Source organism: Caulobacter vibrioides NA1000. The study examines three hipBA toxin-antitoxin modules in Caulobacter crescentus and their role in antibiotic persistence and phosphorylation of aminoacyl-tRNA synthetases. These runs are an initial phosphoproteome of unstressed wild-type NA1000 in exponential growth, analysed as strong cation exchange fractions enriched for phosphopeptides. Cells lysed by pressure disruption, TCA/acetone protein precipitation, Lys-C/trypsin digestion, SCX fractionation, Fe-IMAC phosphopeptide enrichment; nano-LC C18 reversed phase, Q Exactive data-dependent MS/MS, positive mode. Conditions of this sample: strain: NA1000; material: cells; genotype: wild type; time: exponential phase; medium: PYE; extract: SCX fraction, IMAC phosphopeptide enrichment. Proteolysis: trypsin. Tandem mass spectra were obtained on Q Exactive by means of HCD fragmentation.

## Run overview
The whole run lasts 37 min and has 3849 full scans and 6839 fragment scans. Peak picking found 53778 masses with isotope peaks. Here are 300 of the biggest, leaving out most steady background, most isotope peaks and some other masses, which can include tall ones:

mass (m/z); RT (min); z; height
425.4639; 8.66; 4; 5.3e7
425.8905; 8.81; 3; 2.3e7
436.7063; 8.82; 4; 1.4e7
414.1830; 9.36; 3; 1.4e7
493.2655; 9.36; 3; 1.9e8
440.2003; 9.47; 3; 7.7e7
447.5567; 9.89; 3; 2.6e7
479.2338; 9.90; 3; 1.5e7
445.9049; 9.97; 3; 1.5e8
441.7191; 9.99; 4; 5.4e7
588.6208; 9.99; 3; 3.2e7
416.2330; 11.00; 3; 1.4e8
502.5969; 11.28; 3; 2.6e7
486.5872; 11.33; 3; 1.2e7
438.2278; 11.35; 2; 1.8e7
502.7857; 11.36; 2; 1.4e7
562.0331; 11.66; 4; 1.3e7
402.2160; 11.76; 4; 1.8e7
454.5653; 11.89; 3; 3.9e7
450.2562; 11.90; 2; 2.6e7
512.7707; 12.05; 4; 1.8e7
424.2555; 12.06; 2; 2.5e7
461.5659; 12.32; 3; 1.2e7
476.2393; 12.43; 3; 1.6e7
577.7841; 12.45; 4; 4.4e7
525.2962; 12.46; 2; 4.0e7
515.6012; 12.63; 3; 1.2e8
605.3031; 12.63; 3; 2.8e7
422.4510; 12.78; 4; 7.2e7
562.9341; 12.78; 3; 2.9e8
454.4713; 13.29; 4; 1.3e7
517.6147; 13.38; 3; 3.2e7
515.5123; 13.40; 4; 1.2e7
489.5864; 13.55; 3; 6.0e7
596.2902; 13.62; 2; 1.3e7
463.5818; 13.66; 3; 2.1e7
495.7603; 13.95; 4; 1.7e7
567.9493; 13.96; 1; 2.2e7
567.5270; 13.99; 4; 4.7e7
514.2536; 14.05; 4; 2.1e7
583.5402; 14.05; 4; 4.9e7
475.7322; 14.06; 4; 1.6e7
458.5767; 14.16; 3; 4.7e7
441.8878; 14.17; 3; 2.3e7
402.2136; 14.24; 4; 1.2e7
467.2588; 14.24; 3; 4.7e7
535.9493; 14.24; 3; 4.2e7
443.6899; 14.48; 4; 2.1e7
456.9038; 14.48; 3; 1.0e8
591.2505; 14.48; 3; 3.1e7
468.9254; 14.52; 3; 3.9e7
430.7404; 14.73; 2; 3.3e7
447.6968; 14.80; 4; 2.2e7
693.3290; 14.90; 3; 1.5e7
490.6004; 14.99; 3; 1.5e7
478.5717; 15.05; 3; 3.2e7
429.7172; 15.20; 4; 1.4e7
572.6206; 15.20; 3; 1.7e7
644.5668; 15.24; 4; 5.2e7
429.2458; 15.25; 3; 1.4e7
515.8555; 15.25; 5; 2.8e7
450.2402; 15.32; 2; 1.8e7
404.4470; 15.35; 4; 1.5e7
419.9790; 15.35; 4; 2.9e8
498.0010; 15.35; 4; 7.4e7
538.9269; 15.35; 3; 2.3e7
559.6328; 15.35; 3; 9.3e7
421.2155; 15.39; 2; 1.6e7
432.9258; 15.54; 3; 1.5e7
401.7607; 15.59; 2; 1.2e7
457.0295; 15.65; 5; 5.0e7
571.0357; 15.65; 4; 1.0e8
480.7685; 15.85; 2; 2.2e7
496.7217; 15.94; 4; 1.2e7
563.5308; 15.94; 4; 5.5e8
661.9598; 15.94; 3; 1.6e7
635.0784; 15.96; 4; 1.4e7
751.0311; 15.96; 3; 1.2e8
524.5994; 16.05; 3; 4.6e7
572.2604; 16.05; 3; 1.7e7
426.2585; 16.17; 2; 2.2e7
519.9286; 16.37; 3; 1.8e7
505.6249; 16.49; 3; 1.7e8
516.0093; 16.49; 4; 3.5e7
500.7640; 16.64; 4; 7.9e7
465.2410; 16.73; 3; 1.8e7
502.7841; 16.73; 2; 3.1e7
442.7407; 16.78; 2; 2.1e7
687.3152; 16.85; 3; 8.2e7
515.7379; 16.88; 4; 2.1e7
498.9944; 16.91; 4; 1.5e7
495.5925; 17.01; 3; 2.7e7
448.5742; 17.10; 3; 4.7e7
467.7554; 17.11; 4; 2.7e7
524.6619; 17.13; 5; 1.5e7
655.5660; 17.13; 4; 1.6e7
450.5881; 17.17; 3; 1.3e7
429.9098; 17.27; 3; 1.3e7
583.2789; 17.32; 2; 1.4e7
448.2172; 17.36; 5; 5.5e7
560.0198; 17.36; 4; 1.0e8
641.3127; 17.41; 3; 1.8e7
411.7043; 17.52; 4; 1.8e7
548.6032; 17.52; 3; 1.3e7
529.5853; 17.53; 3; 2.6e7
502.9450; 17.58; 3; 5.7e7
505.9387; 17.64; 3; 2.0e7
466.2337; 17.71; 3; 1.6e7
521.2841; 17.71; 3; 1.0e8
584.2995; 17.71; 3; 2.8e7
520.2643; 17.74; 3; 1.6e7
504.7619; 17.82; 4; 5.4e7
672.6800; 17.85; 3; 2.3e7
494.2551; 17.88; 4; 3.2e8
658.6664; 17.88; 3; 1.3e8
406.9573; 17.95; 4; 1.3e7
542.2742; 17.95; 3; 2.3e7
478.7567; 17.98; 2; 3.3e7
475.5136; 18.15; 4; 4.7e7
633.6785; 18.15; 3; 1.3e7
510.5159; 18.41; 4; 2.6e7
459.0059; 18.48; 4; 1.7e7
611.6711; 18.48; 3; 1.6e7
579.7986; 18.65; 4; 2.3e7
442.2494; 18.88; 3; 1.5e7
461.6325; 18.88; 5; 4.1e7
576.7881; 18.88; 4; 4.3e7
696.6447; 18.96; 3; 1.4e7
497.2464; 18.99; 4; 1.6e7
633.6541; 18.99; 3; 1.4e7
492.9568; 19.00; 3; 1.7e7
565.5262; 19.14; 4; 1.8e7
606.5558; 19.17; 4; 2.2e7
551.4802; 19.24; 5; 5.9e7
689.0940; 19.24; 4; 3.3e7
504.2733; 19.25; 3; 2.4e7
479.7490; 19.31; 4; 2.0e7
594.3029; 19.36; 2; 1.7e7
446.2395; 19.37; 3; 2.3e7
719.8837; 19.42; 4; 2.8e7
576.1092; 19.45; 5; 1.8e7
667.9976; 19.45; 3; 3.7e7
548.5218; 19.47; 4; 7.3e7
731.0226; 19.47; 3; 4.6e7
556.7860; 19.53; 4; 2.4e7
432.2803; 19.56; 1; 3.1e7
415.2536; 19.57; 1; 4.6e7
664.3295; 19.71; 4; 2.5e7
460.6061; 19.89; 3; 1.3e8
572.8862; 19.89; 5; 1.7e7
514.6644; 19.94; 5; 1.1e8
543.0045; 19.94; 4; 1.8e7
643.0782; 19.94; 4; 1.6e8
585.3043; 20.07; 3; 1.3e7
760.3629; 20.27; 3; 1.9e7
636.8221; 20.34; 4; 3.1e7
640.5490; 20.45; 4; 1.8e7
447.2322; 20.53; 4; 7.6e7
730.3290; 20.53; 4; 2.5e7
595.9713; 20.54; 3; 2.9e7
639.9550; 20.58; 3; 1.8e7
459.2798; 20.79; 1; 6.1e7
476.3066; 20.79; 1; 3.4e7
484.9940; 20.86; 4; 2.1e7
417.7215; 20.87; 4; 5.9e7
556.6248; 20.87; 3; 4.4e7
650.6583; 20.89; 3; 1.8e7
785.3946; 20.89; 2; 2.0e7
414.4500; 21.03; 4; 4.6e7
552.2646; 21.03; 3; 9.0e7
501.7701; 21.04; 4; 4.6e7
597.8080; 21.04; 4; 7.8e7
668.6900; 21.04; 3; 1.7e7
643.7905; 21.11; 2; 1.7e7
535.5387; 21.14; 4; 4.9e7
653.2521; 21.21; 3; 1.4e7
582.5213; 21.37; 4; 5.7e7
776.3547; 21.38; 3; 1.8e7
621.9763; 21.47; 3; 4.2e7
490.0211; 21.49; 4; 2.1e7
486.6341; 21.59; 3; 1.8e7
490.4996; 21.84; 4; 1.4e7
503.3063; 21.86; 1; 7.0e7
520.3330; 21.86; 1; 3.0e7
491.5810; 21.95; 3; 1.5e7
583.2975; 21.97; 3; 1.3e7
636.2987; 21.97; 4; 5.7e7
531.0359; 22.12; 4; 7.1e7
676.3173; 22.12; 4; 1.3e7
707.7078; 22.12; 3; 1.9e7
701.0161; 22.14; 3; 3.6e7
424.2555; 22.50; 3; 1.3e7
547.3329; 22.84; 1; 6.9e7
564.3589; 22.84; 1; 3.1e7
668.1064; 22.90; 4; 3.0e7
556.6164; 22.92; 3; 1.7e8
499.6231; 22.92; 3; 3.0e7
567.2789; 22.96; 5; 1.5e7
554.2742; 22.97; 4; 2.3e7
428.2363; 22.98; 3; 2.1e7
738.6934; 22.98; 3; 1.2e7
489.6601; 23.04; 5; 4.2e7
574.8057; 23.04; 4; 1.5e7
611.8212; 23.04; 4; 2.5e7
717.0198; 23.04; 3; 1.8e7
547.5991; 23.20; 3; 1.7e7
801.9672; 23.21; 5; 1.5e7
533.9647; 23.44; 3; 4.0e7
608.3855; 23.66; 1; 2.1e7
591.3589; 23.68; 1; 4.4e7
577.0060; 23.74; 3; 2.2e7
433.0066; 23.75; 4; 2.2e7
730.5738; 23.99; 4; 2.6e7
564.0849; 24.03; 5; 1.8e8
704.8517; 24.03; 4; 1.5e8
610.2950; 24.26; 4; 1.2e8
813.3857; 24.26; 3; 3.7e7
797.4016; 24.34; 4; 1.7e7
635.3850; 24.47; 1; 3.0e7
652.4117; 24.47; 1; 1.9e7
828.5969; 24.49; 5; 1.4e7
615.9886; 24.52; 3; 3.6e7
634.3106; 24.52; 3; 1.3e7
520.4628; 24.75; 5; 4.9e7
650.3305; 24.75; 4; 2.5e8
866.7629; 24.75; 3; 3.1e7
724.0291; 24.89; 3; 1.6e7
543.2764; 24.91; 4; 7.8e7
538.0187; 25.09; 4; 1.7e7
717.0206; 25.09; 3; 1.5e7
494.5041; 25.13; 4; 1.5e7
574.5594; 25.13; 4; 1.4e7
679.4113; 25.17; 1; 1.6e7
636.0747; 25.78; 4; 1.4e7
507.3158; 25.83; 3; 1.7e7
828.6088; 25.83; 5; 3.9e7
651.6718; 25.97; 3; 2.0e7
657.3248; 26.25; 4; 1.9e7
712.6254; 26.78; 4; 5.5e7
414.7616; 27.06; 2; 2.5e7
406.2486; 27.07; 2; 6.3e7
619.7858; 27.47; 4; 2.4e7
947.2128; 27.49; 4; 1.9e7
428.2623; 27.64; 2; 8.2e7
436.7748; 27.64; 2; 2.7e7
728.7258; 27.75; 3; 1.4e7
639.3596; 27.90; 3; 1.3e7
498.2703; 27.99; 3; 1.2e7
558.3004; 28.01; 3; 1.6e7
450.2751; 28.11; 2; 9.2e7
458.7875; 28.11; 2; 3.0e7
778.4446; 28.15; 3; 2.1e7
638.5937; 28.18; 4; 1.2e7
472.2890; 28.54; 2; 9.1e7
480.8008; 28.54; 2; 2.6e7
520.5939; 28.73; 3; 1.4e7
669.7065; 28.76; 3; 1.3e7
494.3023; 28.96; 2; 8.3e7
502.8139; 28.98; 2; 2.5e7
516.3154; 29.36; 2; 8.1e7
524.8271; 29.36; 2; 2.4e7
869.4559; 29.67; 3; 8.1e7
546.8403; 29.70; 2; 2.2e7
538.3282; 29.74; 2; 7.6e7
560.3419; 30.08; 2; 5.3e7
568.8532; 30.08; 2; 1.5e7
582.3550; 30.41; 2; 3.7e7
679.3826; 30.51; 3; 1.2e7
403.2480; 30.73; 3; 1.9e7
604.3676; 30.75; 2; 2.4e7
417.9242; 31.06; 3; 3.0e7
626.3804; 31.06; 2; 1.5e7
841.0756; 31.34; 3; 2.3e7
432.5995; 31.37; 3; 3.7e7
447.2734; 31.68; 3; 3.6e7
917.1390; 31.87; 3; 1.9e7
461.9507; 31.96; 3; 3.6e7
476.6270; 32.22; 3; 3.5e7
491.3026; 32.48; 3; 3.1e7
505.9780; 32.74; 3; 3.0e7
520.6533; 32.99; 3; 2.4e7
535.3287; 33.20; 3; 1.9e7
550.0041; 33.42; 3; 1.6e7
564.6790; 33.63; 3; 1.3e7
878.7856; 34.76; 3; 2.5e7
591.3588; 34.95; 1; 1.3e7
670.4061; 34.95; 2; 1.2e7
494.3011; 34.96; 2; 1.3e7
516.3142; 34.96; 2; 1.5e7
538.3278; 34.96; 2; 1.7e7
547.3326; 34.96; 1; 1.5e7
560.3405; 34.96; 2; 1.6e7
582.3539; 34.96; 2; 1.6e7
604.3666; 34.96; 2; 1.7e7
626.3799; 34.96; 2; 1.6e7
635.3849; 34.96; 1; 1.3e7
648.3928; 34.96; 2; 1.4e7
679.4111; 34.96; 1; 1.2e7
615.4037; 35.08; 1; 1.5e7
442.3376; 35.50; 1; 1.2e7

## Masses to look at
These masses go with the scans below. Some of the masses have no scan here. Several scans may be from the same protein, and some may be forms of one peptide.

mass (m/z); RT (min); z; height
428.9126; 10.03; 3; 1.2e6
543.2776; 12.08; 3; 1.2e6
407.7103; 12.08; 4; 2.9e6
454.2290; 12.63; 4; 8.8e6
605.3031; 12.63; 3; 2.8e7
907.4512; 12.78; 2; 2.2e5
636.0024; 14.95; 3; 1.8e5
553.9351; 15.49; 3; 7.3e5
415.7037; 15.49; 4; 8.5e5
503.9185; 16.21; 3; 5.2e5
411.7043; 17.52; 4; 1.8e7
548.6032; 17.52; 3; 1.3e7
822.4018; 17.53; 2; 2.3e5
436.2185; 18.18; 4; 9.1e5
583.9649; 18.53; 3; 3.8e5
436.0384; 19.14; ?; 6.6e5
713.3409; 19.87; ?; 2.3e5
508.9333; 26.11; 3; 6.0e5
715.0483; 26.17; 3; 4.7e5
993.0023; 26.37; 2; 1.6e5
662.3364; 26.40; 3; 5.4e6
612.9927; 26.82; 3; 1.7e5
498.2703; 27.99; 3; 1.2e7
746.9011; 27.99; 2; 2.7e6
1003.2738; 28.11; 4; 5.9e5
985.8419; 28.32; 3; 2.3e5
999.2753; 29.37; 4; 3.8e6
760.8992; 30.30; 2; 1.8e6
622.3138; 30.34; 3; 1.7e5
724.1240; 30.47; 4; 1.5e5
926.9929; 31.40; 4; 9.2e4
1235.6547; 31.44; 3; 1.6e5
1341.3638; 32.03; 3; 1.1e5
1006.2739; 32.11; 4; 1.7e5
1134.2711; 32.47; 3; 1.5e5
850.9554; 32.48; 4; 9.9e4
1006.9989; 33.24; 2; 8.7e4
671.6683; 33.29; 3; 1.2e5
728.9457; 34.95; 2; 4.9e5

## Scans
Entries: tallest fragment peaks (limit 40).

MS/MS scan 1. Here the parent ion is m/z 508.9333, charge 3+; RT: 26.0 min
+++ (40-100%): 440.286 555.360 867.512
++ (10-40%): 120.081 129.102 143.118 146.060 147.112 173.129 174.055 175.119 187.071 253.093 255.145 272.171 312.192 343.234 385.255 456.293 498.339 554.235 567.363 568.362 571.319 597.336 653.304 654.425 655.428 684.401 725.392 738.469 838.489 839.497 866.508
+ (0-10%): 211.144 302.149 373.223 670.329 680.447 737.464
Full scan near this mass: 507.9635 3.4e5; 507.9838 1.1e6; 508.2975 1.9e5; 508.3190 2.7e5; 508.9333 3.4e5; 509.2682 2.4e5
Interpretation: DHPFGVW[+31.9898]TLPPVK (confidence 90%)
Source protein: Methyltransferase (CCNA_02340, A0A0H3CA74)
Fragment annotation:
120.081 → immonium F
129.102 → y1-H2O
147.112 → y1
253.093 → b2
302.149 → internal PFG
312.192 → internal TLP
343.234 → y3
440.286 → y4
554.235 → b5
653.304 → b6

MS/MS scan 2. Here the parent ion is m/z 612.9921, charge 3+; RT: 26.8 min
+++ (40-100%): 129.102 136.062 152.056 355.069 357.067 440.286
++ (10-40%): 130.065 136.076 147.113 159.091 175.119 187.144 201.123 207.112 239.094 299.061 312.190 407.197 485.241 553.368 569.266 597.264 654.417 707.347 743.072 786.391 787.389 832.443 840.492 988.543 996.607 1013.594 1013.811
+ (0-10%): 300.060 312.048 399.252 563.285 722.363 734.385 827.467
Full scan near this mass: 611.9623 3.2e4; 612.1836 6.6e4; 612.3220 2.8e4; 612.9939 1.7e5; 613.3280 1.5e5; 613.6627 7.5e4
Interpretation: DTKDHPFGVWTLPPVK (confidence 90%)
Source protein: Methyltransferase (CCNA_02340, A0A0H3CA74)
Fragment annotation:
129.102 → y1-H2O
147.113 → y1
159.091 → immonium W
312.190 → internal TLP
440.286 → y4
553.368 → y5
569.266 → a5
597.264 → b5
654.417 → y6
787.389 → b14-H2O 2+
840.492 → y7

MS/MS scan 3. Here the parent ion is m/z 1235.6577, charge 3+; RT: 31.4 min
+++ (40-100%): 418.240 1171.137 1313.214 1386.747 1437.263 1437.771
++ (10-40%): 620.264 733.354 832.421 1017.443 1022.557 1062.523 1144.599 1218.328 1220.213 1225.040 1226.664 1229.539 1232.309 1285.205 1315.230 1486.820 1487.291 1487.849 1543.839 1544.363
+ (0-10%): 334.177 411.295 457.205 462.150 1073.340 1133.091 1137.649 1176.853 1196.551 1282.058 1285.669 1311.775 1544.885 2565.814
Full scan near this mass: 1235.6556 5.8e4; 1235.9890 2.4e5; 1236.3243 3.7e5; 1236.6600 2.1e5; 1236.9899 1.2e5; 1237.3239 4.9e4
Interpretation: AAEQGYIVTFGVQPTVPATGFGYIRPGAPLLDGSVR (confidence 90%)
Source protein: mannose-1-phosphate guanylyltransferase (CCNA_03733, A0A0H3CDV9)
Fragment annotation:
334.177 → internal GYI
418.240 → y4
457.205 → b5
620.264 → b6
733.354 → b7
832.421 → b8
1022.557 → y20 2+
1062.523 → b10-H2O
1171.137 → y23 2+
1226.664 → y24-NH3 2+
1313.214 → y26 2+
1386.747 → y27 2+
1437.263 → y28 2+
1437.771 → y28 2+ M+1
1486.820 → y29 2+

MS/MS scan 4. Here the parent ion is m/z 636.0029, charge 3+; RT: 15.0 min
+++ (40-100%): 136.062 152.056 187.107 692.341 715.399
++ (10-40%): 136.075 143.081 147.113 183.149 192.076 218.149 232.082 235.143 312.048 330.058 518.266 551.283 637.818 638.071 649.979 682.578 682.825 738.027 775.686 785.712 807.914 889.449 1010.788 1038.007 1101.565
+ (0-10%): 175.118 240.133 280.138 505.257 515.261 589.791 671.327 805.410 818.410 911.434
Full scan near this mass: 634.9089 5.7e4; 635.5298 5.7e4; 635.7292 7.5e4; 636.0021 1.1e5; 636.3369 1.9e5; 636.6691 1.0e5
Interpretation: KYSAANGIEEKPISAEAK (confidence 90%)
Source protein: Transcriptional regulatory protein FlbD (flbD, P17899)
Fragment annotation:
136.075 → immonium Y
147.113 → y1
218.149 → y2
505.257 → y5
551.283 → y10 2+
692.341 → b7
715.399 → y7
805.410 → b8
807.914 → y16 2+
889.449 → y17 2+
1101.565 → y10

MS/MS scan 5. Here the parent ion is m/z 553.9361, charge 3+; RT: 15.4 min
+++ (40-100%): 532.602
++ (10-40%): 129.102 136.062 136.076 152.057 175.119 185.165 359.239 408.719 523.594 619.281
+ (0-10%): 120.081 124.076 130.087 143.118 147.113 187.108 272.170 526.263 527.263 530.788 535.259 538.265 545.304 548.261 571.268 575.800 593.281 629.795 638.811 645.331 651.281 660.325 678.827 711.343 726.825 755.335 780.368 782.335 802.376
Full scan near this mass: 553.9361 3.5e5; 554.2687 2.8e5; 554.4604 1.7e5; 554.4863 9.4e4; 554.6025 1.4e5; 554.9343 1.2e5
Interpretation: M[+15.9949]RVYYDRDADLAR (confidence 99%)
Source protein: Ketol-acid reductoisomerase (NADP(+)) (ilvC, B8GXW2)
Fragment annotation:
136.076 → immonium Y
175.119 → y1
359.239 → y3
408.719 → y7 2+
532.602 → precursor-CH4SO 3+
545.304 → y5
548.261 → precursor-NH3 3+
651.281 → b10 2+
660.325 → y6
678.827 → y11 2+
780.368 → b6-CH4SO

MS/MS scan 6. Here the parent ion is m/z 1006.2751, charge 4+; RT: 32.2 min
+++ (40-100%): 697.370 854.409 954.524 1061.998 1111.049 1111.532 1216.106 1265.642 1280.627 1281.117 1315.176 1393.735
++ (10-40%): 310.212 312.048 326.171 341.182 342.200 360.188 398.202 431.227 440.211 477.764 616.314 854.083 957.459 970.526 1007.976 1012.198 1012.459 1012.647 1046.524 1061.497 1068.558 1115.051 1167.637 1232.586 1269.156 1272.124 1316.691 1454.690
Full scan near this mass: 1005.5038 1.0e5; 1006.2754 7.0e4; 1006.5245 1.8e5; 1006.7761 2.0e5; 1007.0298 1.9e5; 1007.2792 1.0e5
Interpretation: [+27.9949]-IGAAGPIVIDNSSHFRMDPDVPLVVPEVNPEAVNSLPK (confidence 15%); alternatively [+27.9949]-IGAAGPIVIDNSSHFRMDPDVPLVVPEVNPEAVNSIPK (confidence 15%); alternatively anything else (confidence 70%)
Leucine and isoleucine cannot be told apart here.
Source protein: Aspartate-semialdehyde dehydrogenase (asd, A0A0H3C356), if the peptide is right
Fragment annotation under the best match:
310.212 → internal PIV
326.171 → internal VPE
341.182 → b4
398.202 → b5
440.211 → internal PEVN
477.764 → y9 2+
697.370 → y13 2+
954.524 → y9
1061.497 → b20 2+
1068.558 → y10
1111.049 → b21 2+
1167.637 → y11
1216.106 → b23 2+
1265.642 → b24 2+
1315.176 → b25 2+
1393.735 → y13

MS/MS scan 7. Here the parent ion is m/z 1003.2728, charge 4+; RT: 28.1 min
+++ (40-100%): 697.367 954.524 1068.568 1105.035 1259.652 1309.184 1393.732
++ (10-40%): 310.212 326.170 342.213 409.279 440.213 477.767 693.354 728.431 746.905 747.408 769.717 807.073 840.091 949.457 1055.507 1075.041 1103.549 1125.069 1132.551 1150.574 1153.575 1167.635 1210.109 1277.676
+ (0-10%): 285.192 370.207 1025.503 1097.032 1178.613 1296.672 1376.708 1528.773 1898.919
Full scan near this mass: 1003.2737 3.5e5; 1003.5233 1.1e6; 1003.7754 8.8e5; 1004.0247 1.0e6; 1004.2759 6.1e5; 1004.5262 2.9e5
Interpretation: IGAAGPIVIDNSSHFRM[+15.9949]DPDVPLVVPEVNPEAVNSLPK (confidence 45%); alternatively IGAAGPIVIDNSSHFRM[+15.9949]DPDVPLVVPEVNPEAVNSIPK (confidence 45%)
Leucine and isoleucine cannot be told apart here.
Source protein: Aspartate-semialdehyde dehydrogenase (asd, A0A0H3C356)
Fragment annotation under the best match:
310.212 → internal PIV
326.170 → internal VPE
342.213 → a5
370.207 → b5
409.279 → internal VPLV
440.213 → internal PEVN
477.767 → y9 2+
697.367 → y13 2+
728.431 → y7
746.905 → y14 2+
747.408 → y14 2+ M+1
807.073 → b23 3+
840.091 → b24 3+
949.457 → b18 2+
954.524 → y9
1055.507 → b20 2+
1068.568 → y10
1105.035 → b21 2+
1153.575 → b22 2+
1167.635 → y11
1178.613 → b13-NH3
1210.109 → b23 2+
1259.652 → b24 2+
1296.672 → y12
1309.184 → b25 2+
1376.708 → y13-NH3
1393.732 → y13
1528.773 → b29 2+

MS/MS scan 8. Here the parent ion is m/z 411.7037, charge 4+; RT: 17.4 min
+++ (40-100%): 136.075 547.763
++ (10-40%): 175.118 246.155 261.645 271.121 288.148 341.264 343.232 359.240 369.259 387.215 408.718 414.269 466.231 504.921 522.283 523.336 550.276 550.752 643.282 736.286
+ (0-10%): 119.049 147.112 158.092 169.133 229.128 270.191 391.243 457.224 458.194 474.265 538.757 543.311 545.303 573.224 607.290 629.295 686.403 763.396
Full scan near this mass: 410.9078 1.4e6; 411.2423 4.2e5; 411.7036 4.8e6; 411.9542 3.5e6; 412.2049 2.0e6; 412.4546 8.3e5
Against scan 5, the neutral mass is about 16.00 Da lighter. Recurring here: that scan's y1, y3, y5 and y7 2+. Shifted by that mass, divided by the ion's charge: that scan's b10 2+ to 643.282.
Interpretation: MRVYYDRDADLAR (confidence 99%)
Source protein: Ketol-acid reductoisomerase (NADP(+)) (ilvC, B8GXW2)
Fragment annotation:
136.075 → immonium Y
158.092 → y1-NH3
175.118 → y1
229.128 → y2-NH3
246.155 → y2
271.121 → b2-NH3
288.148 → b2
359.240 → y3
387.215 → b3
408.718 → y7 2+
457.224 → y8-H2O 2+
466.231 → y8 2+
474.265 → y4
504.921 → y12 3+
522.283 → a4
538.757 → y9-H2O 2+
545.303 → y5
547.763 → y9 2+
550.276 → b4
629.295 → y10 2+
643.282 → b10 2+

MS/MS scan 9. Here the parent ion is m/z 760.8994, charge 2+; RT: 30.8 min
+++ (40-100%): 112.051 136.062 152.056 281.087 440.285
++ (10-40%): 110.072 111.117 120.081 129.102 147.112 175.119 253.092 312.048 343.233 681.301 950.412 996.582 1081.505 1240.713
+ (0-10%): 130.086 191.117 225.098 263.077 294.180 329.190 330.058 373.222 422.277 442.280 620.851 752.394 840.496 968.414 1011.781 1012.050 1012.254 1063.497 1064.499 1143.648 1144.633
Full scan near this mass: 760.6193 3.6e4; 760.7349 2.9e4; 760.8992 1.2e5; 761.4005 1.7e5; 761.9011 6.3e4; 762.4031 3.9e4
Interpretation: [+27.9949]-DHPFGVWTLPPVK (confidence 40%); alternatively anything else (confidence 60%)
Source protein: Methyltransferase (CCNA_02340, A0A0H3CA74), if the peptide is right
Fragment annotation:
110.072 → immonium H
120.081 → immonium F
129.102 → y1-H2O
130.086 → y1-NH3
147.112 → y1
253.092 → a2
263.077 → b2-H2O
281.087 → b2
294.180 → internal PPV
343.233 → y3
422.277 → y4-H2O
440.285 → y4
620.851 → y11 2+
681.301 → b6
840.496 → y7
950.412 → b8-H2O
968.414 → b8
996.582 → y9
1063.497 → b9-H2O
1064.499 → b9-H2O M+1
1081.505 → b9
1143.648 → y10
1240.713 → y11

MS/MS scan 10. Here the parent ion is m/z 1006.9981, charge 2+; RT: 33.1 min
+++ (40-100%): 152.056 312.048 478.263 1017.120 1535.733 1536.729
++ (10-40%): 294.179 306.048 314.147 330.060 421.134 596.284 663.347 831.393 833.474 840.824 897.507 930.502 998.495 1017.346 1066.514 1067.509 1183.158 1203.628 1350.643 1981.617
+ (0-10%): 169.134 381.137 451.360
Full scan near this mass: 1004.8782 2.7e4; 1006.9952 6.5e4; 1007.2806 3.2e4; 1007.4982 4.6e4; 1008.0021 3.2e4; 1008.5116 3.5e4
Interpretation: no confident match

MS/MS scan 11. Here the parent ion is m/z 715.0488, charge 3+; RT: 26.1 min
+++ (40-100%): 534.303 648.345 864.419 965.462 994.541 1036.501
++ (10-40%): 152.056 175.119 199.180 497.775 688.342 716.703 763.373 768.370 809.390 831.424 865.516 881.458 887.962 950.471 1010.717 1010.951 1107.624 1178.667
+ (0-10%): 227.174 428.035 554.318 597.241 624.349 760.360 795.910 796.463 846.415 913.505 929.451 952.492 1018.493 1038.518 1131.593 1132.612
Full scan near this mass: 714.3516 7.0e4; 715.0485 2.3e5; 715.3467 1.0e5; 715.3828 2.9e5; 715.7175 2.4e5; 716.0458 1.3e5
Interpretation: IIWRGPAAELATTDNPYVR (confidence 99%)
Source protein: Organic solvent resistance transport system ATP-binding protein (CCNA_03810, A0A0H3CG33)
Fragment annotation:
175.119 → y1
199.180 → a2
227.174 → b2
497.775 → b9 2+
534.303 → y4
554.318 → b10 2+
648.345 → y5
763.373 → y6
846.415 → y7-H2O
864.419 → y7
950.471 → y17-NH3 2+
965.462 → y8
994.541 → b9
1018.493 → y9-H2O
1036.501 → y9
1107.624 → b10
1131.593 → y10-H2O
1178.667 → b11

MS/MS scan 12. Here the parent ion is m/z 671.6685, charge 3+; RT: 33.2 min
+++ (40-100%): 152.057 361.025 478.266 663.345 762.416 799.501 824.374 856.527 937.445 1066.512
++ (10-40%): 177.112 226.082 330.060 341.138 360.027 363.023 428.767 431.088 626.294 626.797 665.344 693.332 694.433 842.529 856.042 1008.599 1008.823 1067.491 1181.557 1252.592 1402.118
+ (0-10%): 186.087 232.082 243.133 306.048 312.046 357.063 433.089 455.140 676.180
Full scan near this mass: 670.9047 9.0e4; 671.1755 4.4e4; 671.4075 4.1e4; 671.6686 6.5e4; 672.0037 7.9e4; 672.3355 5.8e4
Interpretation: [+27.9949]-FVRDFMLENAVGQPSFK (confidence 25%); alternatively anything else (confidence 75%)
Source protein: Ketol-acid reductoisomerase (NADP(+)) (ilvC, B8GXW2), if the peptide is right
Fragment annotation:
186.087 → internal NA
243.133 → internal LE
478.266 → y4
626.294 → b10 2+
626.797 → b10 2+ M+1
663.345 → y6
665.344 → a5
693.332 → b5
762.416 → y7
824.374 → b6
937.445 → b7
1066.512 → b8

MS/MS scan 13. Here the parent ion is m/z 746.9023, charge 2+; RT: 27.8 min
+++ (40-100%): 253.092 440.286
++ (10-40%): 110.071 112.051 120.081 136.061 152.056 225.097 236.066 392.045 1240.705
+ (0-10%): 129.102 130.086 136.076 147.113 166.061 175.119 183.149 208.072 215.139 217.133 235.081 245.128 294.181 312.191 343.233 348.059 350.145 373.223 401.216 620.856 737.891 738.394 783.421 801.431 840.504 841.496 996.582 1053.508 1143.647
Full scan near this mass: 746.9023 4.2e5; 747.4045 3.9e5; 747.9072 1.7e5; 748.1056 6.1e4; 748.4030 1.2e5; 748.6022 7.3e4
Against scan 1, this peptide measures about 31.99 Da lighter. The peaks in common include that scan's b2, y1, y3 and y4.
Interpretation: DHPFGVWTLPPVK (confidence 99%)
Source protein: Methyltransferase (CCNA_02340, A0A0H3CA74)
Fragment annotation:
110.071 → immonium H
120.081 → immonium F
129.102 → y1-H2O
130.086 → y1-NH3
147.113 → y1
215.139 → internal TL
217.133 → internal PF-CO
225.097 → a2
235.081 → b2-H2O
245.128 → internal PF
253.092 → b2
294.181 → internal PPV
312.191 → internal TLP
343.233 → y3
350.145 → b3
401.216 → internal WTL
440.286 → y4
620.856 → y11 2+
737.891 → precursor-H2O 2+
738.394 → precursor-H2O 2+ M+1
996.582 → y9
1053.508 → b9
1143.647 → y10
1240.705 → y11

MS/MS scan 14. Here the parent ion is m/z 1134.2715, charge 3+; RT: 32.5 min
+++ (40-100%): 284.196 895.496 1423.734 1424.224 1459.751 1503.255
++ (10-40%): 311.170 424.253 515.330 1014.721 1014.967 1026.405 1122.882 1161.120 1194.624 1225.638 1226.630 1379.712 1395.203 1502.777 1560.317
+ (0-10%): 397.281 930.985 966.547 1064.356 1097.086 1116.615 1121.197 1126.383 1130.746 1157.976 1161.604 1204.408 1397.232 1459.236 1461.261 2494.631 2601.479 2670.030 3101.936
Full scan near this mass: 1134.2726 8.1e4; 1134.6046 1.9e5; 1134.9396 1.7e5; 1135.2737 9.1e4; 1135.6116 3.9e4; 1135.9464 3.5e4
Interpretation: AVLLSAGPEIEEFAIRLPDGQPMAPAPDVAVAR (confidence 90%)
Source protein: Transcriptional regulatory protein FlbD (flbD, P17899)
Fragment annotation:
284.196 → b3
397.281 → b4
515.330 → y5
895.496 → y9
930.985 → y18 2+
966.547 → y10
1161.120 → y22 2+
1194.624 → y12
1225.638 → y23 2+
1379.712 → y14
1395.203 → y26 2+
1423.734 → y27 2+
1459.236 → y28 2+
1502.777 → y29 2+

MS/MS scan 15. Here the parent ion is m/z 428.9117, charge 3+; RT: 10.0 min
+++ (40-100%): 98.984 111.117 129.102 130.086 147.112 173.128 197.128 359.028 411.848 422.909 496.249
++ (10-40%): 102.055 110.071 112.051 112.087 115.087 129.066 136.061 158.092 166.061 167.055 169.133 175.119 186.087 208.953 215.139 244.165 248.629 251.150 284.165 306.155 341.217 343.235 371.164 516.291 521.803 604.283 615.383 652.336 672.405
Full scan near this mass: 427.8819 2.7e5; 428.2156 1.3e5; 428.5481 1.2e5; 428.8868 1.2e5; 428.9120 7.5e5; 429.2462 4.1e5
Interpretation: EIDRVGGSKPVK (confidence 90%)
Source protein: Transcriptional regulatory protein FlbD (flbD, P17899)
Fragment annotation:
102.055 → a1
112.087 → immonium R-NH3
129.102 → y1-H2O
130.086 → y1-NH3
147.112 → y1
215.139 → a2
248.629 → b4-H2O 2+
343.235 → y3
422.909 → precursor-H2O 3+
496.249 → b4-H2O
521.803 → y10 2+
615.383 → y6
652.336 → b6-H2O
672.405 → y7

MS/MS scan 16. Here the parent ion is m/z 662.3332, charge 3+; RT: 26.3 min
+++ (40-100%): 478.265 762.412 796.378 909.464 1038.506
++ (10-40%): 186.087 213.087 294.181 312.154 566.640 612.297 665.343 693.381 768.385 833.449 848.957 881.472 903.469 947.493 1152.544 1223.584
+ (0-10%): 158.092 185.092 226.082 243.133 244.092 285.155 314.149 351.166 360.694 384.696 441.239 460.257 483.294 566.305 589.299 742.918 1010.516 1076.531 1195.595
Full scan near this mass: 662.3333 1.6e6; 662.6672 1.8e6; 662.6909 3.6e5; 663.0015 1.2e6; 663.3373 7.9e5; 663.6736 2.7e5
Interpretation: FVRDFMLENAVGQPSFK (confidence 90%)
Source protein: Ketol-acid reductoisomerase (NADP(+)) (ilvC, B8GXW2)
Fragment annotation:
158.092 → internal NA-CO
185.092 → internal PS
186.087 → internal NA
226.082 → internal EN-H2O
243.133 → internal LE
244.092 → internal EN
285.155 → internal NAV
294.181 → y2
460.257 → y4-H2O
478.265 → y4
589.299 → y5-NH3
612.297 → b10 2+
665.343 → b5
762.412 → y7
768.385 → a6
796.378 → b6
833.449 → y8
881.472 → a7
909.464 → b7
947.493 → y9
1010.516 → a8
1038.506 → b8
1076.531 → y10
1152.544 → b9
1195.595 → a10
1223.584 → b10

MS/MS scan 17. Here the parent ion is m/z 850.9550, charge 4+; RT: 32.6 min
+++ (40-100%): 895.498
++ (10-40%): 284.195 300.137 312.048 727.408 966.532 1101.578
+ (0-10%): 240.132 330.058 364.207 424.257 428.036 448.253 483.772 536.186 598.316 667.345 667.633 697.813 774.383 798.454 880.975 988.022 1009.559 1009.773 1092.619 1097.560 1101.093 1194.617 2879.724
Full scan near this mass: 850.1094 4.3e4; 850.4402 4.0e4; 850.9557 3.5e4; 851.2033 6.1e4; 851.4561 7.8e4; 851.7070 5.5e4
Same neutral mass as scan 14, at another charge and at about the same time. Shared peaks include that scan's b3, y9, y10 and y12.
Interpretation: AVLLSAGPEIEEFAIRLPDGQPMAPAPDVAVAR (confidence 60%); alternatively anything else (confidence 40%)
Source protein: Transcriptional regulatory protein FlbD (flbD, P17899), if the peptide is right
Fragment annotation:
240.132 → internal APA
284.195 → b3
300.137 → internal PMA
364.207 → y7 2+
448.253 → y9 2+
483.772 → y10 2+
727.408 → y7
798.454 → y8
895.498 → y9
966.532 → y10
1097.560 → y11
1194.617 → y12

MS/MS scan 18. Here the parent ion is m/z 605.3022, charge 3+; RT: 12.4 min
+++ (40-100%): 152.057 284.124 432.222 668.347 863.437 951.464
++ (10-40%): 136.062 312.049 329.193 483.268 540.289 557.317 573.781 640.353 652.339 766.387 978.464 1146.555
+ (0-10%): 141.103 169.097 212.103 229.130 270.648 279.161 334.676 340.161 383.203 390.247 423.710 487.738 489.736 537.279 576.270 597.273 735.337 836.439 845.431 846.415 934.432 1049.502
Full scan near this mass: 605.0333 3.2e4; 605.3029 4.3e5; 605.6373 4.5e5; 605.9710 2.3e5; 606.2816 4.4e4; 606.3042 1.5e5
Interpretation: RTAPGGQPADPNFDRSK (confidence 99%)
Source protein: Methyltransferase (CCNA_02340, A0A0H3CA74)
Fragment annotation:
141.103 → internal AP-CO
169.097 → internal AP
212.103 → internal PN
270.648 → b6 2+
284.124 → internal PAD
329.193 → b3
334.676 → b7 2+
340.161 → internal PGGQ
383.203 → b8 2+
390.247 → y3
423.710 → y7-NH3 2+
432.222 → y7 2+
483.268 → b5
489.736 → y8 2+
540.289 → b6
573.781 → y10 2+
640.353 → a7
652.339 → y5
668.347 → b7
766.387 → y6
836.439 → b9
845.431 → y7-H2O
846.415 → y7-NH3
863.437 → y7
934.432 → b10-NH3
951.464 → b10
978.464 → y8
1049.502 → y9
1146.555 → y10

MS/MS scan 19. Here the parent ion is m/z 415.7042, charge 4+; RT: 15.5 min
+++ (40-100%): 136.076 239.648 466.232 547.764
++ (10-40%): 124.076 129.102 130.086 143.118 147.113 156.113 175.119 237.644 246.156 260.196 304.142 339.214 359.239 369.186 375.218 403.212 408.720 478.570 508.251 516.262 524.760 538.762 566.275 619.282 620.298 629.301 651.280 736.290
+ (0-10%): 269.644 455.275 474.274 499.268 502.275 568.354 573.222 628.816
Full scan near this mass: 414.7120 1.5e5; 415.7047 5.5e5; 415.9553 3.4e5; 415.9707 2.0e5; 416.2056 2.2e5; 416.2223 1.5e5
The same neutral mass as scan 5, in a different charge state and at about the same time. The peaks in common include that scan's b10 2+, y1, y3 and y7 2+.
Interpretation: M[+15.9949]RVYYDRDADLAR (confidence 99%)
Source protein: Ketol-acid reductoisomerase (NADP(+)) (ilvC, B8GXW2)
Fragment annotation:
136.076 → immonium Y
175.119 → y1
246.156 → y2
304.142 → b2
339.214 → b3-CH4SO
359.239 → y3
375.218 → a3
403.212 → b3
408.720 → y7 2+
466.232 → y8 2+
502.275 → b4-CH4SO
538.762 → y9-H2O 2+
547.764 → y9 2+
566.275 → b4
629.301 → y10 2+
651.280 → b10 2+

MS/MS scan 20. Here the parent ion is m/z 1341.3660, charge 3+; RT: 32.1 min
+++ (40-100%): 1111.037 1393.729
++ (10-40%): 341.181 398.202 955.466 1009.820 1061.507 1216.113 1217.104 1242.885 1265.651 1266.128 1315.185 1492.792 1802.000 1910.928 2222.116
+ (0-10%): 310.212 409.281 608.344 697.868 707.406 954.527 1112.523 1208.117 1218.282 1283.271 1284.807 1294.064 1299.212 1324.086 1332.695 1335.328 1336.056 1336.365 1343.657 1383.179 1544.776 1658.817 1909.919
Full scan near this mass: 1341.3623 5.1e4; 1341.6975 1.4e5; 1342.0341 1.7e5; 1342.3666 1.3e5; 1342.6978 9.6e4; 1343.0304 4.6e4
Interpretation: [+27.9949]-IGAAGPIVIDNSSHFRMDPDVPLVVPEVNPEAVNSLPK (confidence 15%); alternatively [+27.9949]-IGAAGPIVIDNSSHFRMDPDVPLVVPEVNPEAVNSIPK (confidence 15%); alternatively anything else (confidence 70%)
Leucine and isoleucine cannot be told apart here.
Source protein: Aspartate-semialdehyde dehydrogenase (asd, A0A0H3C356), if the peptide is right
Fragment annotation under the best match:
310.212 → internal PIV
341.181 → b4
398.202 → b5
409.281 → internal VPLV
608.344 → b7
707.406 → b8
954.527 → y9
955.466 → b18 2+
1061.507 → b20 2+
1111.037 → b21 2+
1216.113 → b23 2+
1265.651 → b24 2+
1315.185 → b25 2+
1343.657 → b14-NH3
1393.729 → y13
1492.792 → y14
1802.000 → y17
1909.919 → b18
1910.928 → b18 M+1

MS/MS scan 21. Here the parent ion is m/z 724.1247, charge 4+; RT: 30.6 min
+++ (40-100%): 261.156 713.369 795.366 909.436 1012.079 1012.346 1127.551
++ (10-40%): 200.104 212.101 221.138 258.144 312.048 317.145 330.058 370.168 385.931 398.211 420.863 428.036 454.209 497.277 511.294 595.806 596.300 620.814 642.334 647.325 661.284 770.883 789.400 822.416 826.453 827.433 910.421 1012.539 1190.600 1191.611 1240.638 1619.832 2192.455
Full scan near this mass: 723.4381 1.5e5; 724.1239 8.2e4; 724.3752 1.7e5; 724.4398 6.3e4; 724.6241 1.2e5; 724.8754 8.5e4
Interpretation: LGSTAVSITHDLASAQTIGDEIAMLHGGK (confidence 90%)
Source protein: Organic solvent resistance transport system ATP-binding protein (CCNA_03810, A0A0H3CG33)
Fragment annotation:
258.144 → b3
261.156 → y3
317.145 → internal GSTA
398.211 → y4
511.294 → y5
620.814 → y12 2+
642.334 → y6
713.369 → y7
770.883 → y15 2+
826.453 → y8
827.433 → b17 2+
1127.551 → y11
1240.638 → y12

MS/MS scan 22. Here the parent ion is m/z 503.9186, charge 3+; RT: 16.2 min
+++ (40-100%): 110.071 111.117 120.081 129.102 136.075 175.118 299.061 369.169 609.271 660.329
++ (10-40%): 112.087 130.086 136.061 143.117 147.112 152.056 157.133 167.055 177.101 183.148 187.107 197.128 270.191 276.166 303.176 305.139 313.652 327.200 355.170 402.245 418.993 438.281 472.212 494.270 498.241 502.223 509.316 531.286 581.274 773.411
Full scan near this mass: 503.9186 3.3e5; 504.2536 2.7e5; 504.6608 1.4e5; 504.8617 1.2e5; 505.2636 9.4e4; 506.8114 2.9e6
Interpretation: [+27.9949]-RSAEHQIEEVGAR (confidence 85%); alternatively anything else (confidence 15%)
Source protein: Ketol-acid reductoisomerase (NADP(+)) (ilvC, B8GXW2)
Fragment annotation:
110.071 → immonium H
112.087 → immonium R-NH3
175.118 → y1
303.176 → y3
305.139 → b5 2+
369.169 → b6 2+
402.245 → y4
472.212 → b4
498.241 → precursor-NH3 3+
531.286 → y5
581.274 → a5
609.271 → b5
660.329 → y6
773.411 → y7

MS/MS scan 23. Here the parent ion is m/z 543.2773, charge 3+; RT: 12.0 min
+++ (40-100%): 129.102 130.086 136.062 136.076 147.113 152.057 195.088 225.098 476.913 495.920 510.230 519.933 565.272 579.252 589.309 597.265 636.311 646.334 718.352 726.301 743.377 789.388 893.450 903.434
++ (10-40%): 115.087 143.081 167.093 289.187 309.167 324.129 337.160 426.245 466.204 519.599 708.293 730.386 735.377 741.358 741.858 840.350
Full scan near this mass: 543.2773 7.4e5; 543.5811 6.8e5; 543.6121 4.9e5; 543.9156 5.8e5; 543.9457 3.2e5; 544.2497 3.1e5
Interpretation: AAGHEVAVYNRSPEK (confidence 99%)
Source protein: 3-hydroxyisobutyrate dehydrogenase (CCNA_01645, A0A0H3C9X7)
Fragment annotation:
115.087 → a2
129.102 → y1-H2O
130.086 → y1-NH3
136.076 → immonium Y
143.081 → b2
147.113 → y1
309.167 → a4
324.129 → internal GHE
337.160 → b4
466.204 → b5
476.913 → y12 3+
495.920 → y13 3+
519.599 → y14 3+
519.933 → y14 3+ M+1
565.272 → b6
636.311 → b7
646.334 → y11 2+
730.386 → y6
735.377 → b8
741.358 → b14 2+
741.858 → b14 2+ M+1
743.377 → y13 2+
893.450 → y7
Probably mixed in: SHGDLSENAEYHAAK, charge 3, m/z 543.58; its peaks: b2 225.098, y3 289.187, y4 426.245, b5 510.230, y5 589.309, b6 597.265, y6 718.352, b7 726.301, y7 789.388, b8 840.350, y8 903.434

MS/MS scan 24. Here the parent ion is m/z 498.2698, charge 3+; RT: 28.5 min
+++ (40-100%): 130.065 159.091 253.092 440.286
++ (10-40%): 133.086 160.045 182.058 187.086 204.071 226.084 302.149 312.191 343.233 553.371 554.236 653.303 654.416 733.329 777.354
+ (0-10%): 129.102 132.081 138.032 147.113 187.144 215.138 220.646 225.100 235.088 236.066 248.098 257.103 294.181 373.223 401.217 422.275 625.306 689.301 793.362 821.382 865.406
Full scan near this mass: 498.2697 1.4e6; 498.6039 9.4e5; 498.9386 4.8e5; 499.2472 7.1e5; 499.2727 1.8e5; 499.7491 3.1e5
Same neutral mass as scan 13, at another charge. Shared peaks include scan 13's b2, y1, y3 and y4.
Interpretation: DHPFGVWTLPPVK (confidence 99%)
Source protein: Methyltransferase (CCNA_02340, A0A0H3CA74)
Fragment annotation:
129.102 → y1-H2O
147.113 → y1
159.091 → immonium W
187.144 → internal TL-CO
215.138 → internal TL
220.646 → y4 2+
225.100 → a2
253.092 → b2
294.181 → internal PPV
302.149 → internal PFG
312.191 → internal TLP
343.233 → y3
401.217 → internal WTL
422.275 → y4-H2O
440.286 → y4
553.371 → y5
554.236 → b5
625.306 → a6
653.303 → b6
654.416 → y6

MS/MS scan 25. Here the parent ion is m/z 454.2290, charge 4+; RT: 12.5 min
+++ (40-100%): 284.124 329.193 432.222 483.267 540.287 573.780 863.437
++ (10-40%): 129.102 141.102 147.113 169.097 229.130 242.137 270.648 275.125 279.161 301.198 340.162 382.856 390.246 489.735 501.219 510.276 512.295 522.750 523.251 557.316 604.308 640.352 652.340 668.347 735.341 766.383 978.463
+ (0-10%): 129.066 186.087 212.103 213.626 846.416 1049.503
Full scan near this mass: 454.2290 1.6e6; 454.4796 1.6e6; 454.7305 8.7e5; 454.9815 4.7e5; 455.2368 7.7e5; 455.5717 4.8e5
Same neutral mass as scan 18, at another charge and at about the same time. Shared peaks include that scan's y5, y6, y7, y7 2+, y8, y8 2+, y9 and y10 2+.
Interpretation: RTAPGGQPADPNFDRSK (confidence 99%)
Source protein: Methyltransferase (CCNA_02340, A0A0H3CA74)
Fragment annotation:
129.102 → y1-H2O
147.113 → y1
169.097 → y4 3+
186.087 → internal GQ
212.103 → internal PN
213.626 → b4 2+
242.137 → b5 2+
270.648 → b6 2+
284.124 → internal PAD
301.198 → a3
329.193 → b3
340.162 → internal PGGQ
382.856 → y10 3+
390.246 → y3
432.222 → y7 2+
483.267 → b5
489.735 → y8 2+
512.295 → a6
540.287 → b6
573.780 → y10 2+
640.352 → a7
652.340 → y5
668.347 → b7
766.383 → y6
846.416 → y7-NH3
863.437 → y7
978.463 → y8
1049.503 → y9

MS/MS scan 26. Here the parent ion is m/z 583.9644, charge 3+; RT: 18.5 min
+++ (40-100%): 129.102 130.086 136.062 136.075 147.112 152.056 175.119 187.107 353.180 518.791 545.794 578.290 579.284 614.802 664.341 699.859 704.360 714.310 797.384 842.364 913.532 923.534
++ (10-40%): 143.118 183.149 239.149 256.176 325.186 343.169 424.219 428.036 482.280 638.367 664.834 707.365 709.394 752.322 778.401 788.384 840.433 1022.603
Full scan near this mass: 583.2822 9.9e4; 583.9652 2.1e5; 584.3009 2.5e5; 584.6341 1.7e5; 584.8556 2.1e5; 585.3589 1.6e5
Interpretation: RADAQGDQLAYMVRR (confidence 90%)
Source protein: Cytochrome P450 family protein (CCNA_03092, A0A0H3CCC4)
Fragment annotation:
136.075 → immonium Y
175.119 → y1
343.169 → b3
518.791 → y8 2+
578.290 → precursor-NH3 3+
704.360 → y12 2+
707.365 → y5-NH3
714.310 → b7
778.401 → y6-NH3
788.384 → b14 2+
797.384 → y14 2+
842.364 → b8

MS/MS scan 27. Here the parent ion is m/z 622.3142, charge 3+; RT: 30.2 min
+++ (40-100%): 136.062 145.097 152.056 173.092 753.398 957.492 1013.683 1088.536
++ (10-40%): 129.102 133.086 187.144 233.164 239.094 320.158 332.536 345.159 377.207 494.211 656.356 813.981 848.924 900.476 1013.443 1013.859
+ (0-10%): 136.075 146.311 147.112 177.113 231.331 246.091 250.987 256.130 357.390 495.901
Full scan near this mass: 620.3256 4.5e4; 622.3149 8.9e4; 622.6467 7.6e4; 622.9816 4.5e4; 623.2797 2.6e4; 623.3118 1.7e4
Interpretation: TAFIGMGVMGFPMAGHLK (confidence 90%)
Source protein: 3-hydroxyisobutyrate dehydrogenase (CCNA_01645, A0A0H3C9X7)
Fragment annotation:
129.102 → y1-H2O
145.097 → a2
147.112 → y1
173.092 → b2
246.091 → internal GMG
320.158 → b3
345.159 → internal GMGV
377.207 → y7 2+
656.356 → y6
753.398 → y7
900.476 → y8
957.492 → y9
1088.536 → y10

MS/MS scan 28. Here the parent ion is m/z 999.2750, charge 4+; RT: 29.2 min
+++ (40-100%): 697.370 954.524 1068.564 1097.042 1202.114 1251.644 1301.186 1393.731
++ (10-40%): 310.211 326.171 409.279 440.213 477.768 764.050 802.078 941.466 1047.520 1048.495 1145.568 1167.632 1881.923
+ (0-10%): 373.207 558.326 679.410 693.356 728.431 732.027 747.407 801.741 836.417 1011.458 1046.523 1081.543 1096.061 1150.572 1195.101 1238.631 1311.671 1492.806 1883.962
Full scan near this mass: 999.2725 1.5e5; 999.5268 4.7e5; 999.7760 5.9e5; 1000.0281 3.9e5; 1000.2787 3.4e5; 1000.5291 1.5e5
Interpretation: IGAAGPIVIDNSSHFRMDPDVPLVVPEVNPEAVNSLPK (confidence 45%); alternatively IGAAGPIVIDNSSHFRMDPDVPLVVPEVNPEAVNSIPK (confidence 45%)
Leucine and isoleucine cannot be told apart here.
Source protein: Aspartate-semialdehyde dehydrogenase (asd, A0A0H3C356)
Fragment annotation under the best match:
310.211 → internal PIV
326.171 → internal VPE
409.279 → internal VPLV
440.213 → internal PEVN
477.768 → y9 2+
558.326 → y5
679.410 → b8
697.370 → y13 2+
728.431 → y7
764.050 → b22 3+
801.741 → b23 3+
802.078 → b23 3+ M+1
941.466 → b18 2+
954.524 → y9
1047.520 → b20 2+
1068.564 → y10
1097.042 → b21 2+
1145.568 → b22 2+
1167.632 → y11
1202.114 → b23 2+
1251.644 → b24 2+
1301.186 → b25 2+
1393.731 → y13
1492.806 → y14
1881.923 → b18

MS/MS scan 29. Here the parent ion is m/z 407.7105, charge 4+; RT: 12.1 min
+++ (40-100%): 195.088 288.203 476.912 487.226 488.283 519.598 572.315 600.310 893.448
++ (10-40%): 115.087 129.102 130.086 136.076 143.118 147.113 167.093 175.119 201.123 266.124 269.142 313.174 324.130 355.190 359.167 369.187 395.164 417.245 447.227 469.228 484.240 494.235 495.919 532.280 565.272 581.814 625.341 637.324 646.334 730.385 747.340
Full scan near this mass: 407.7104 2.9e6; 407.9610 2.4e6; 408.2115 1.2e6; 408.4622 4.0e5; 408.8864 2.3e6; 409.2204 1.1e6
Same neutral mass as scan 23, at another charge and at about the same time. The peaks in common include scan 23's b6, y1, y6, y7, y11 2+, y12 3+, y13 3+ and y14 3+.
Interpretation: AAGHEVAVYNRSPEK (confidence 99%)
Source protein: 3-hydroxyisobutyrate dehydrogenase (CCNA_01645, A0A0H3C9X7)
Fragment annotation:
115.087 → a2
129.102 → y1-H2O
130.086 → y1-NH3
136.076 → immonium Y
147.113 → y1
167.093 → internal GH-CO
195.088 → internal GH
266.124 → internal AGH
324.130 → internal GHE
355.190 → y9 3+
395.164 → internal AGHE
447.227 → y7 2+
476.912 → y12 3+
495.919 → y13 3+
519.598 → y14 3+
532.280 → y9 2+
565.272 → b6
581.814 → y10 2+
637.324 → y11-H2O 2+
646.334 → y11 2+
730.385 → y6
893.448 → y7

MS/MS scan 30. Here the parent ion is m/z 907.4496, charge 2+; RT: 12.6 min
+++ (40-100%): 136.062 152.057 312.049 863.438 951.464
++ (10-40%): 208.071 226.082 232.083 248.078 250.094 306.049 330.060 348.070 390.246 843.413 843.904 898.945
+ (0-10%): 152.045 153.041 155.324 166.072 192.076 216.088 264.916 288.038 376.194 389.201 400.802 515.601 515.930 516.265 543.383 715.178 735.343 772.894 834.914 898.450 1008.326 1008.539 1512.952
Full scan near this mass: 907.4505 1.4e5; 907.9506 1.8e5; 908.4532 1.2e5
Same neutral mass as scan 18, at another charge and at about the same time. Recurring here: scan 18's b10, y3 and y7.
Interpretation: RTAPGGQPADPNFDRSK (confidence 60%); alternatively anything else (confidence 40%)
Source protein: Methyltransferase (CCNA_02340, A0A0H3CA74), if the peptide is right
Fragment annotation:
390.246 → y3
863.438 → y7
898.450 → precursor-H2O 2+
898.945 → precursor-NH3 2+
951.464 → b10

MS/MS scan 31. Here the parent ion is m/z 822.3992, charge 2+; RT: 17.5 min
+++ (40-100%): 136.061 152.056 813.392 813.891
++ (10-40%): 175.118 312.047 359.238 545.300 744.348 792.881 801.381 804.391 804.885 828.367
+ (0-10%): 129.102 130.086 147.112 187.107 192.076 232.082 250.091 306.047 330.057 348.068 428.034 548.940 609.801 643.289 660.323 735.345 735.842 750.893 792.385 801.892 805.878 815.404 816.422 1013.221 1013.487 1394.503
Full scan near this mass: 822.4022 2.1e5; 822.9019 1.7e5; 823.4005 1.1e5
The same neutral mass as scan 8, at another charge and at about the same time. Recurring here: scan 8's b10 2+, y1, y3 and y5.
Interpretation: MRVYYDRDADLAR (confidence 90%)
Source protein: Ketol-acid reductoisomerase (NADP(+)) (ilvC, B8GXW2)
Fragment annotation:
175.118 → y1
359.238 → y3
545.300 → y5
643.289 → b10 2+
660.323 → y6
735.345 → b12 2+
735.842 → b12 2+ M+1
813.392 → precursor-H2O 2+
813.891 → precursor-NH3 2+
816.422 → y7
828.367 → b6

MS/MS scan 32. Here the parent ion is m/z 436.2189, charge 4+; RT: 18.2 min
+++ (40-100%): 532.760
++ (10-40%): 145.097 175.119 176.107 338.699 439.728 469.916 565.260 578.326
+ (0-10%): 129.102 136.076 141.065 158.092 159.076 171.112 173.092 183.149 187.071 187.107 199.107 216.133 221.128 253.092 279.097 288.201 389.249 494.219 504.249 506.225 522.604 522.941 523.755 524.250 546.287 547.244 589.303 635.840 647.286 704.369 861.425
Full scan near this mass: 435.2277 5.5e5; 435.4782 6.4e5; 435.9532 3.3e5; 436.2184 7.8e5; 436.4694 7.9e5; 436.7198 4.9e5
Interpretation: SKYDAIGESDRMTLR (confidence 99%)
Source protein: Methyltransferase (CCNA_02340, A0A0H3CA74)
Fragment annotation:
136.076 → immonium Y
158.092 → y1-NH3
159.076 → internal DA-CO
171.112 → internal IG
175.119 → y1
187.071 → internal DA
199.107 → b2-NH3
216.133 → b2
279.097 → internal YD
288.201 → y2
338.699 → y5 2+
389.249 → y3
439.728 → y7 2+
494.219 → b4
504.249 → y8 2+
523.755 → y9-H2O 2+
524.250 → y9-NH3 2+
532.760 → y9 2+
547.244 → b5-H2O
565.260 → b5
589.303 → y10 2+
861.425 → y7-NH3

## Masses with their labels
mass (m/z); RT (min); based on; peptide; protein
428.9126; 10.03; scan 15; EIDRVGGSKPVK; flbD
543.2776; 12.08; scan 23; AAGHEVAVYNRSPEK; 3-hydroxyisobutyrate dehydrogenase (A0A0H3C9X7)
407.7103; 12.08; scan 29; AAGHEVAVYNRSPEK; 3-hydroxyisobutyrate dehydrogenase (A0A0H3C9X7)
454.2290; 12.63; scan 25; RTAPGGQPADPNFDRSK; Methyltransferase (A0A0H3CA74)
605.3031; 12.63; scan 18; RTAPGGQPADPNFDRSK; Methyltransferase (A0A0H3CA74)
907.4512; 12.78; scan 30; RTAPGGQPADPNFDRSK (uncertain); Methyltransferase (A0A0H3CA74), if the peptide is right
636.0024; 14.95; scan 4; KYSAANGIEEKPISAEAK; flbD
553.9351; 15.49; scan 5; M[+15.9949]RVYYDRDADLAR; ilvC
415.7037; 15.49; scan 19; M[+15.9949]RVYYDRDADLAR; ilvC
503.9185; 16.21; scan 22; [+27.9949]-RSAEHQIEEVGAR; ilvC
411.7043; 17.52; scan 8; MRVYYDRDADLAR; ilvC
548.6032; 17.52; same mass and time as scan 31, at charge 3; MRVYYDRDADLAR; ilvC
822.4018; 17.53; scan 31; MRVYYDRDADLAR; ilvC
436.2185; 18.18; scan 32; SKYDAIGESDRMTLR; Methyltransferase (A0A0H3CA74)
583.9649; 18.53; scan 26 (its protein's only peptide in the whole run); RADAQGDQLAYMVRR; Cytochrome P450 family protein (A0A0H3CCC4) (rests on one peptide)
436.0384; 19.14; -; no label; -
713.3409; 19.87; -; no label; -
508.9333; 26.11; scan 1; DHPFGVW[+31.9898]TLPPVK; Methyltransferase (A0A0H3CA74)
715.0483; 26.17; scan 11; IIWRGPAAELATTDNPYVR; Organic solvent resistance transport system ATP-binding protein (A0A0H3CG33)
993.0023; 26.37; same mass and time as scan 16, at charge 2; FVRDFMLENAVGQPSFK; ilvC
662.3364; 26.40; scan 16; FVRDFMLENAVGQPSFK; ilvC
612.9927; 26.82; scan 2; DTKDHPFGVWTLPPVK; Methyltransferase (A0A0H3CA74)
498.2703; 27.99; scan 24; DHPFGVWTLPPVK; Methyltransferase (A0A0H3CA74)
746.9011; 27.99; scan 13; DHPFGVWTLPPVK; Methyltransferase (A0A0H3CA74)
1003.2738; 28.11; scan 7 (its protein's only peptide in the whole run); IGAAGPIVIDNSSHFRM[+15.9949]DPDVPLVVPEVNPEAVNSLPK (I or L uncertain); asd (rests on one peptide)
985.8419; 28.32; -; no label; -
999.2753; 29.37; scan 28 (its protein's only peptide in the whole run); IGAAGPIVIDNSSHFRMDPDVPLVVPEVNPEAVNSLPK (I or L uncertain); asd (rests on one peptide)
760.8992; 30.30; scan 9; [+27.9949]-DHPFGVWTLPPVK (only a guess); Methyltransferase (A0A0H3CA74), if the peptide is right
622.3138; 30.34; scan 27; TAFIGMGVMGFPMAGHLK; 3-hydroxyisobutyrate dehydrogenase (A0A0H3C9X7)
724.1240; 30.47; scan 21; LGSTAVSITHDLASAQTIGDEIAMLHGGK; Organic solvent resistance transport system ATP-binding protein (A0A0H3CG33)
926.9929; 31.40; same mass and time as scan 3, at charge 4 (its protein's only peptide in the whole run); AAEQGYIVTFGVQPTVPATGFGYIRPGAPLLDGSVR; mannose-1-phosphate guanylyltransferase (A0A0H3CDV9) (rests on one peptide)
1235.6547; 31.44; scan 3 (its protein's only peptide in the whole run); AAEQGYIVTFGVQPTVPATGFGYIRPGAPLLDGSVR; mannose-1-phosphate guanylyltransferase (A0A0H3CDV9) (rests on one peptide)
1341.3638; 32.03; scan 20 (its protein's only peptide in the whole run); [+27.9949]-IGAAGPIVIDNSSHFRMDPDVPLVVPEVNPEAVNSLPK (only a guess); asd, if the peptide is right (rests on one peptide)
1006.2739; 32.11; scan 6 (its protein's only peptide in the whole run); [+27.9949]-IGAAGPIVIDNSSHFRMDPDVPLVVPEVNPEAVNSLPK (only a guess); asd, if the peptide is right (rests on one peptide)
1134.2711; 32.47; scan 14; AVLLSAGPEIEEFAIRLPDGQPMAPAPDVAVAR; flbD
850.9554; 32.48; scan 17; AVLLSAGPEIEEFAIRLPDGQPMAPAPDVAVAR (uncertain); flbD, if the peptide is right
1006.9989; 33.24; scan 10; no label; -
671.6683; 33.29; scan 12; [+27.9949]-FVRDFMLENAVGQPSFK (only a guess); ilvC, if the peptide is right
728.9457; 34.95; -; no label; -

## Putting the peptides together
- Scans 1, 2, 13, 18, 24, 25 and 32: 4 peptides of Methyltransferase (CCNA_02340, A0A0H3CA74). These scans cover residues 230-275 of its 280 residues. Scans 9 and 30 may belong here too.
- Scans 4, 14 and 15: 3 peptides of Transcriptional regulatory protein FlbD (flbD, P17899). These scans cover residues 240-251, 308-325 and 347-379 of its 455 residues. Scan 17 may belong here too.
- Scans 5, 8, 16, 19, 22 and 31: 3 peptides of Ketol-acid reductoisomerase (NADP(+)) (ilvC, B8GXW2). These scans cover residues 1-13, 287-303 and 308-320 of its 339 residues. Scan 12 may belong here too.
- Scans 11 and 21: 2 peptides of Organic solvent resistance transport system ATP-binding protein (CCNA_03810, A0A0H3CG33). These scans cover residues 194-241 of its 256 residues.
- Scans 23, 27 and 29: 2 peptides of 3-hydroxyisobutyrate dehydrogenase (CCNA_01645, A0A0H3C9X7). These scans cover residues 3-35 of its 286 residues.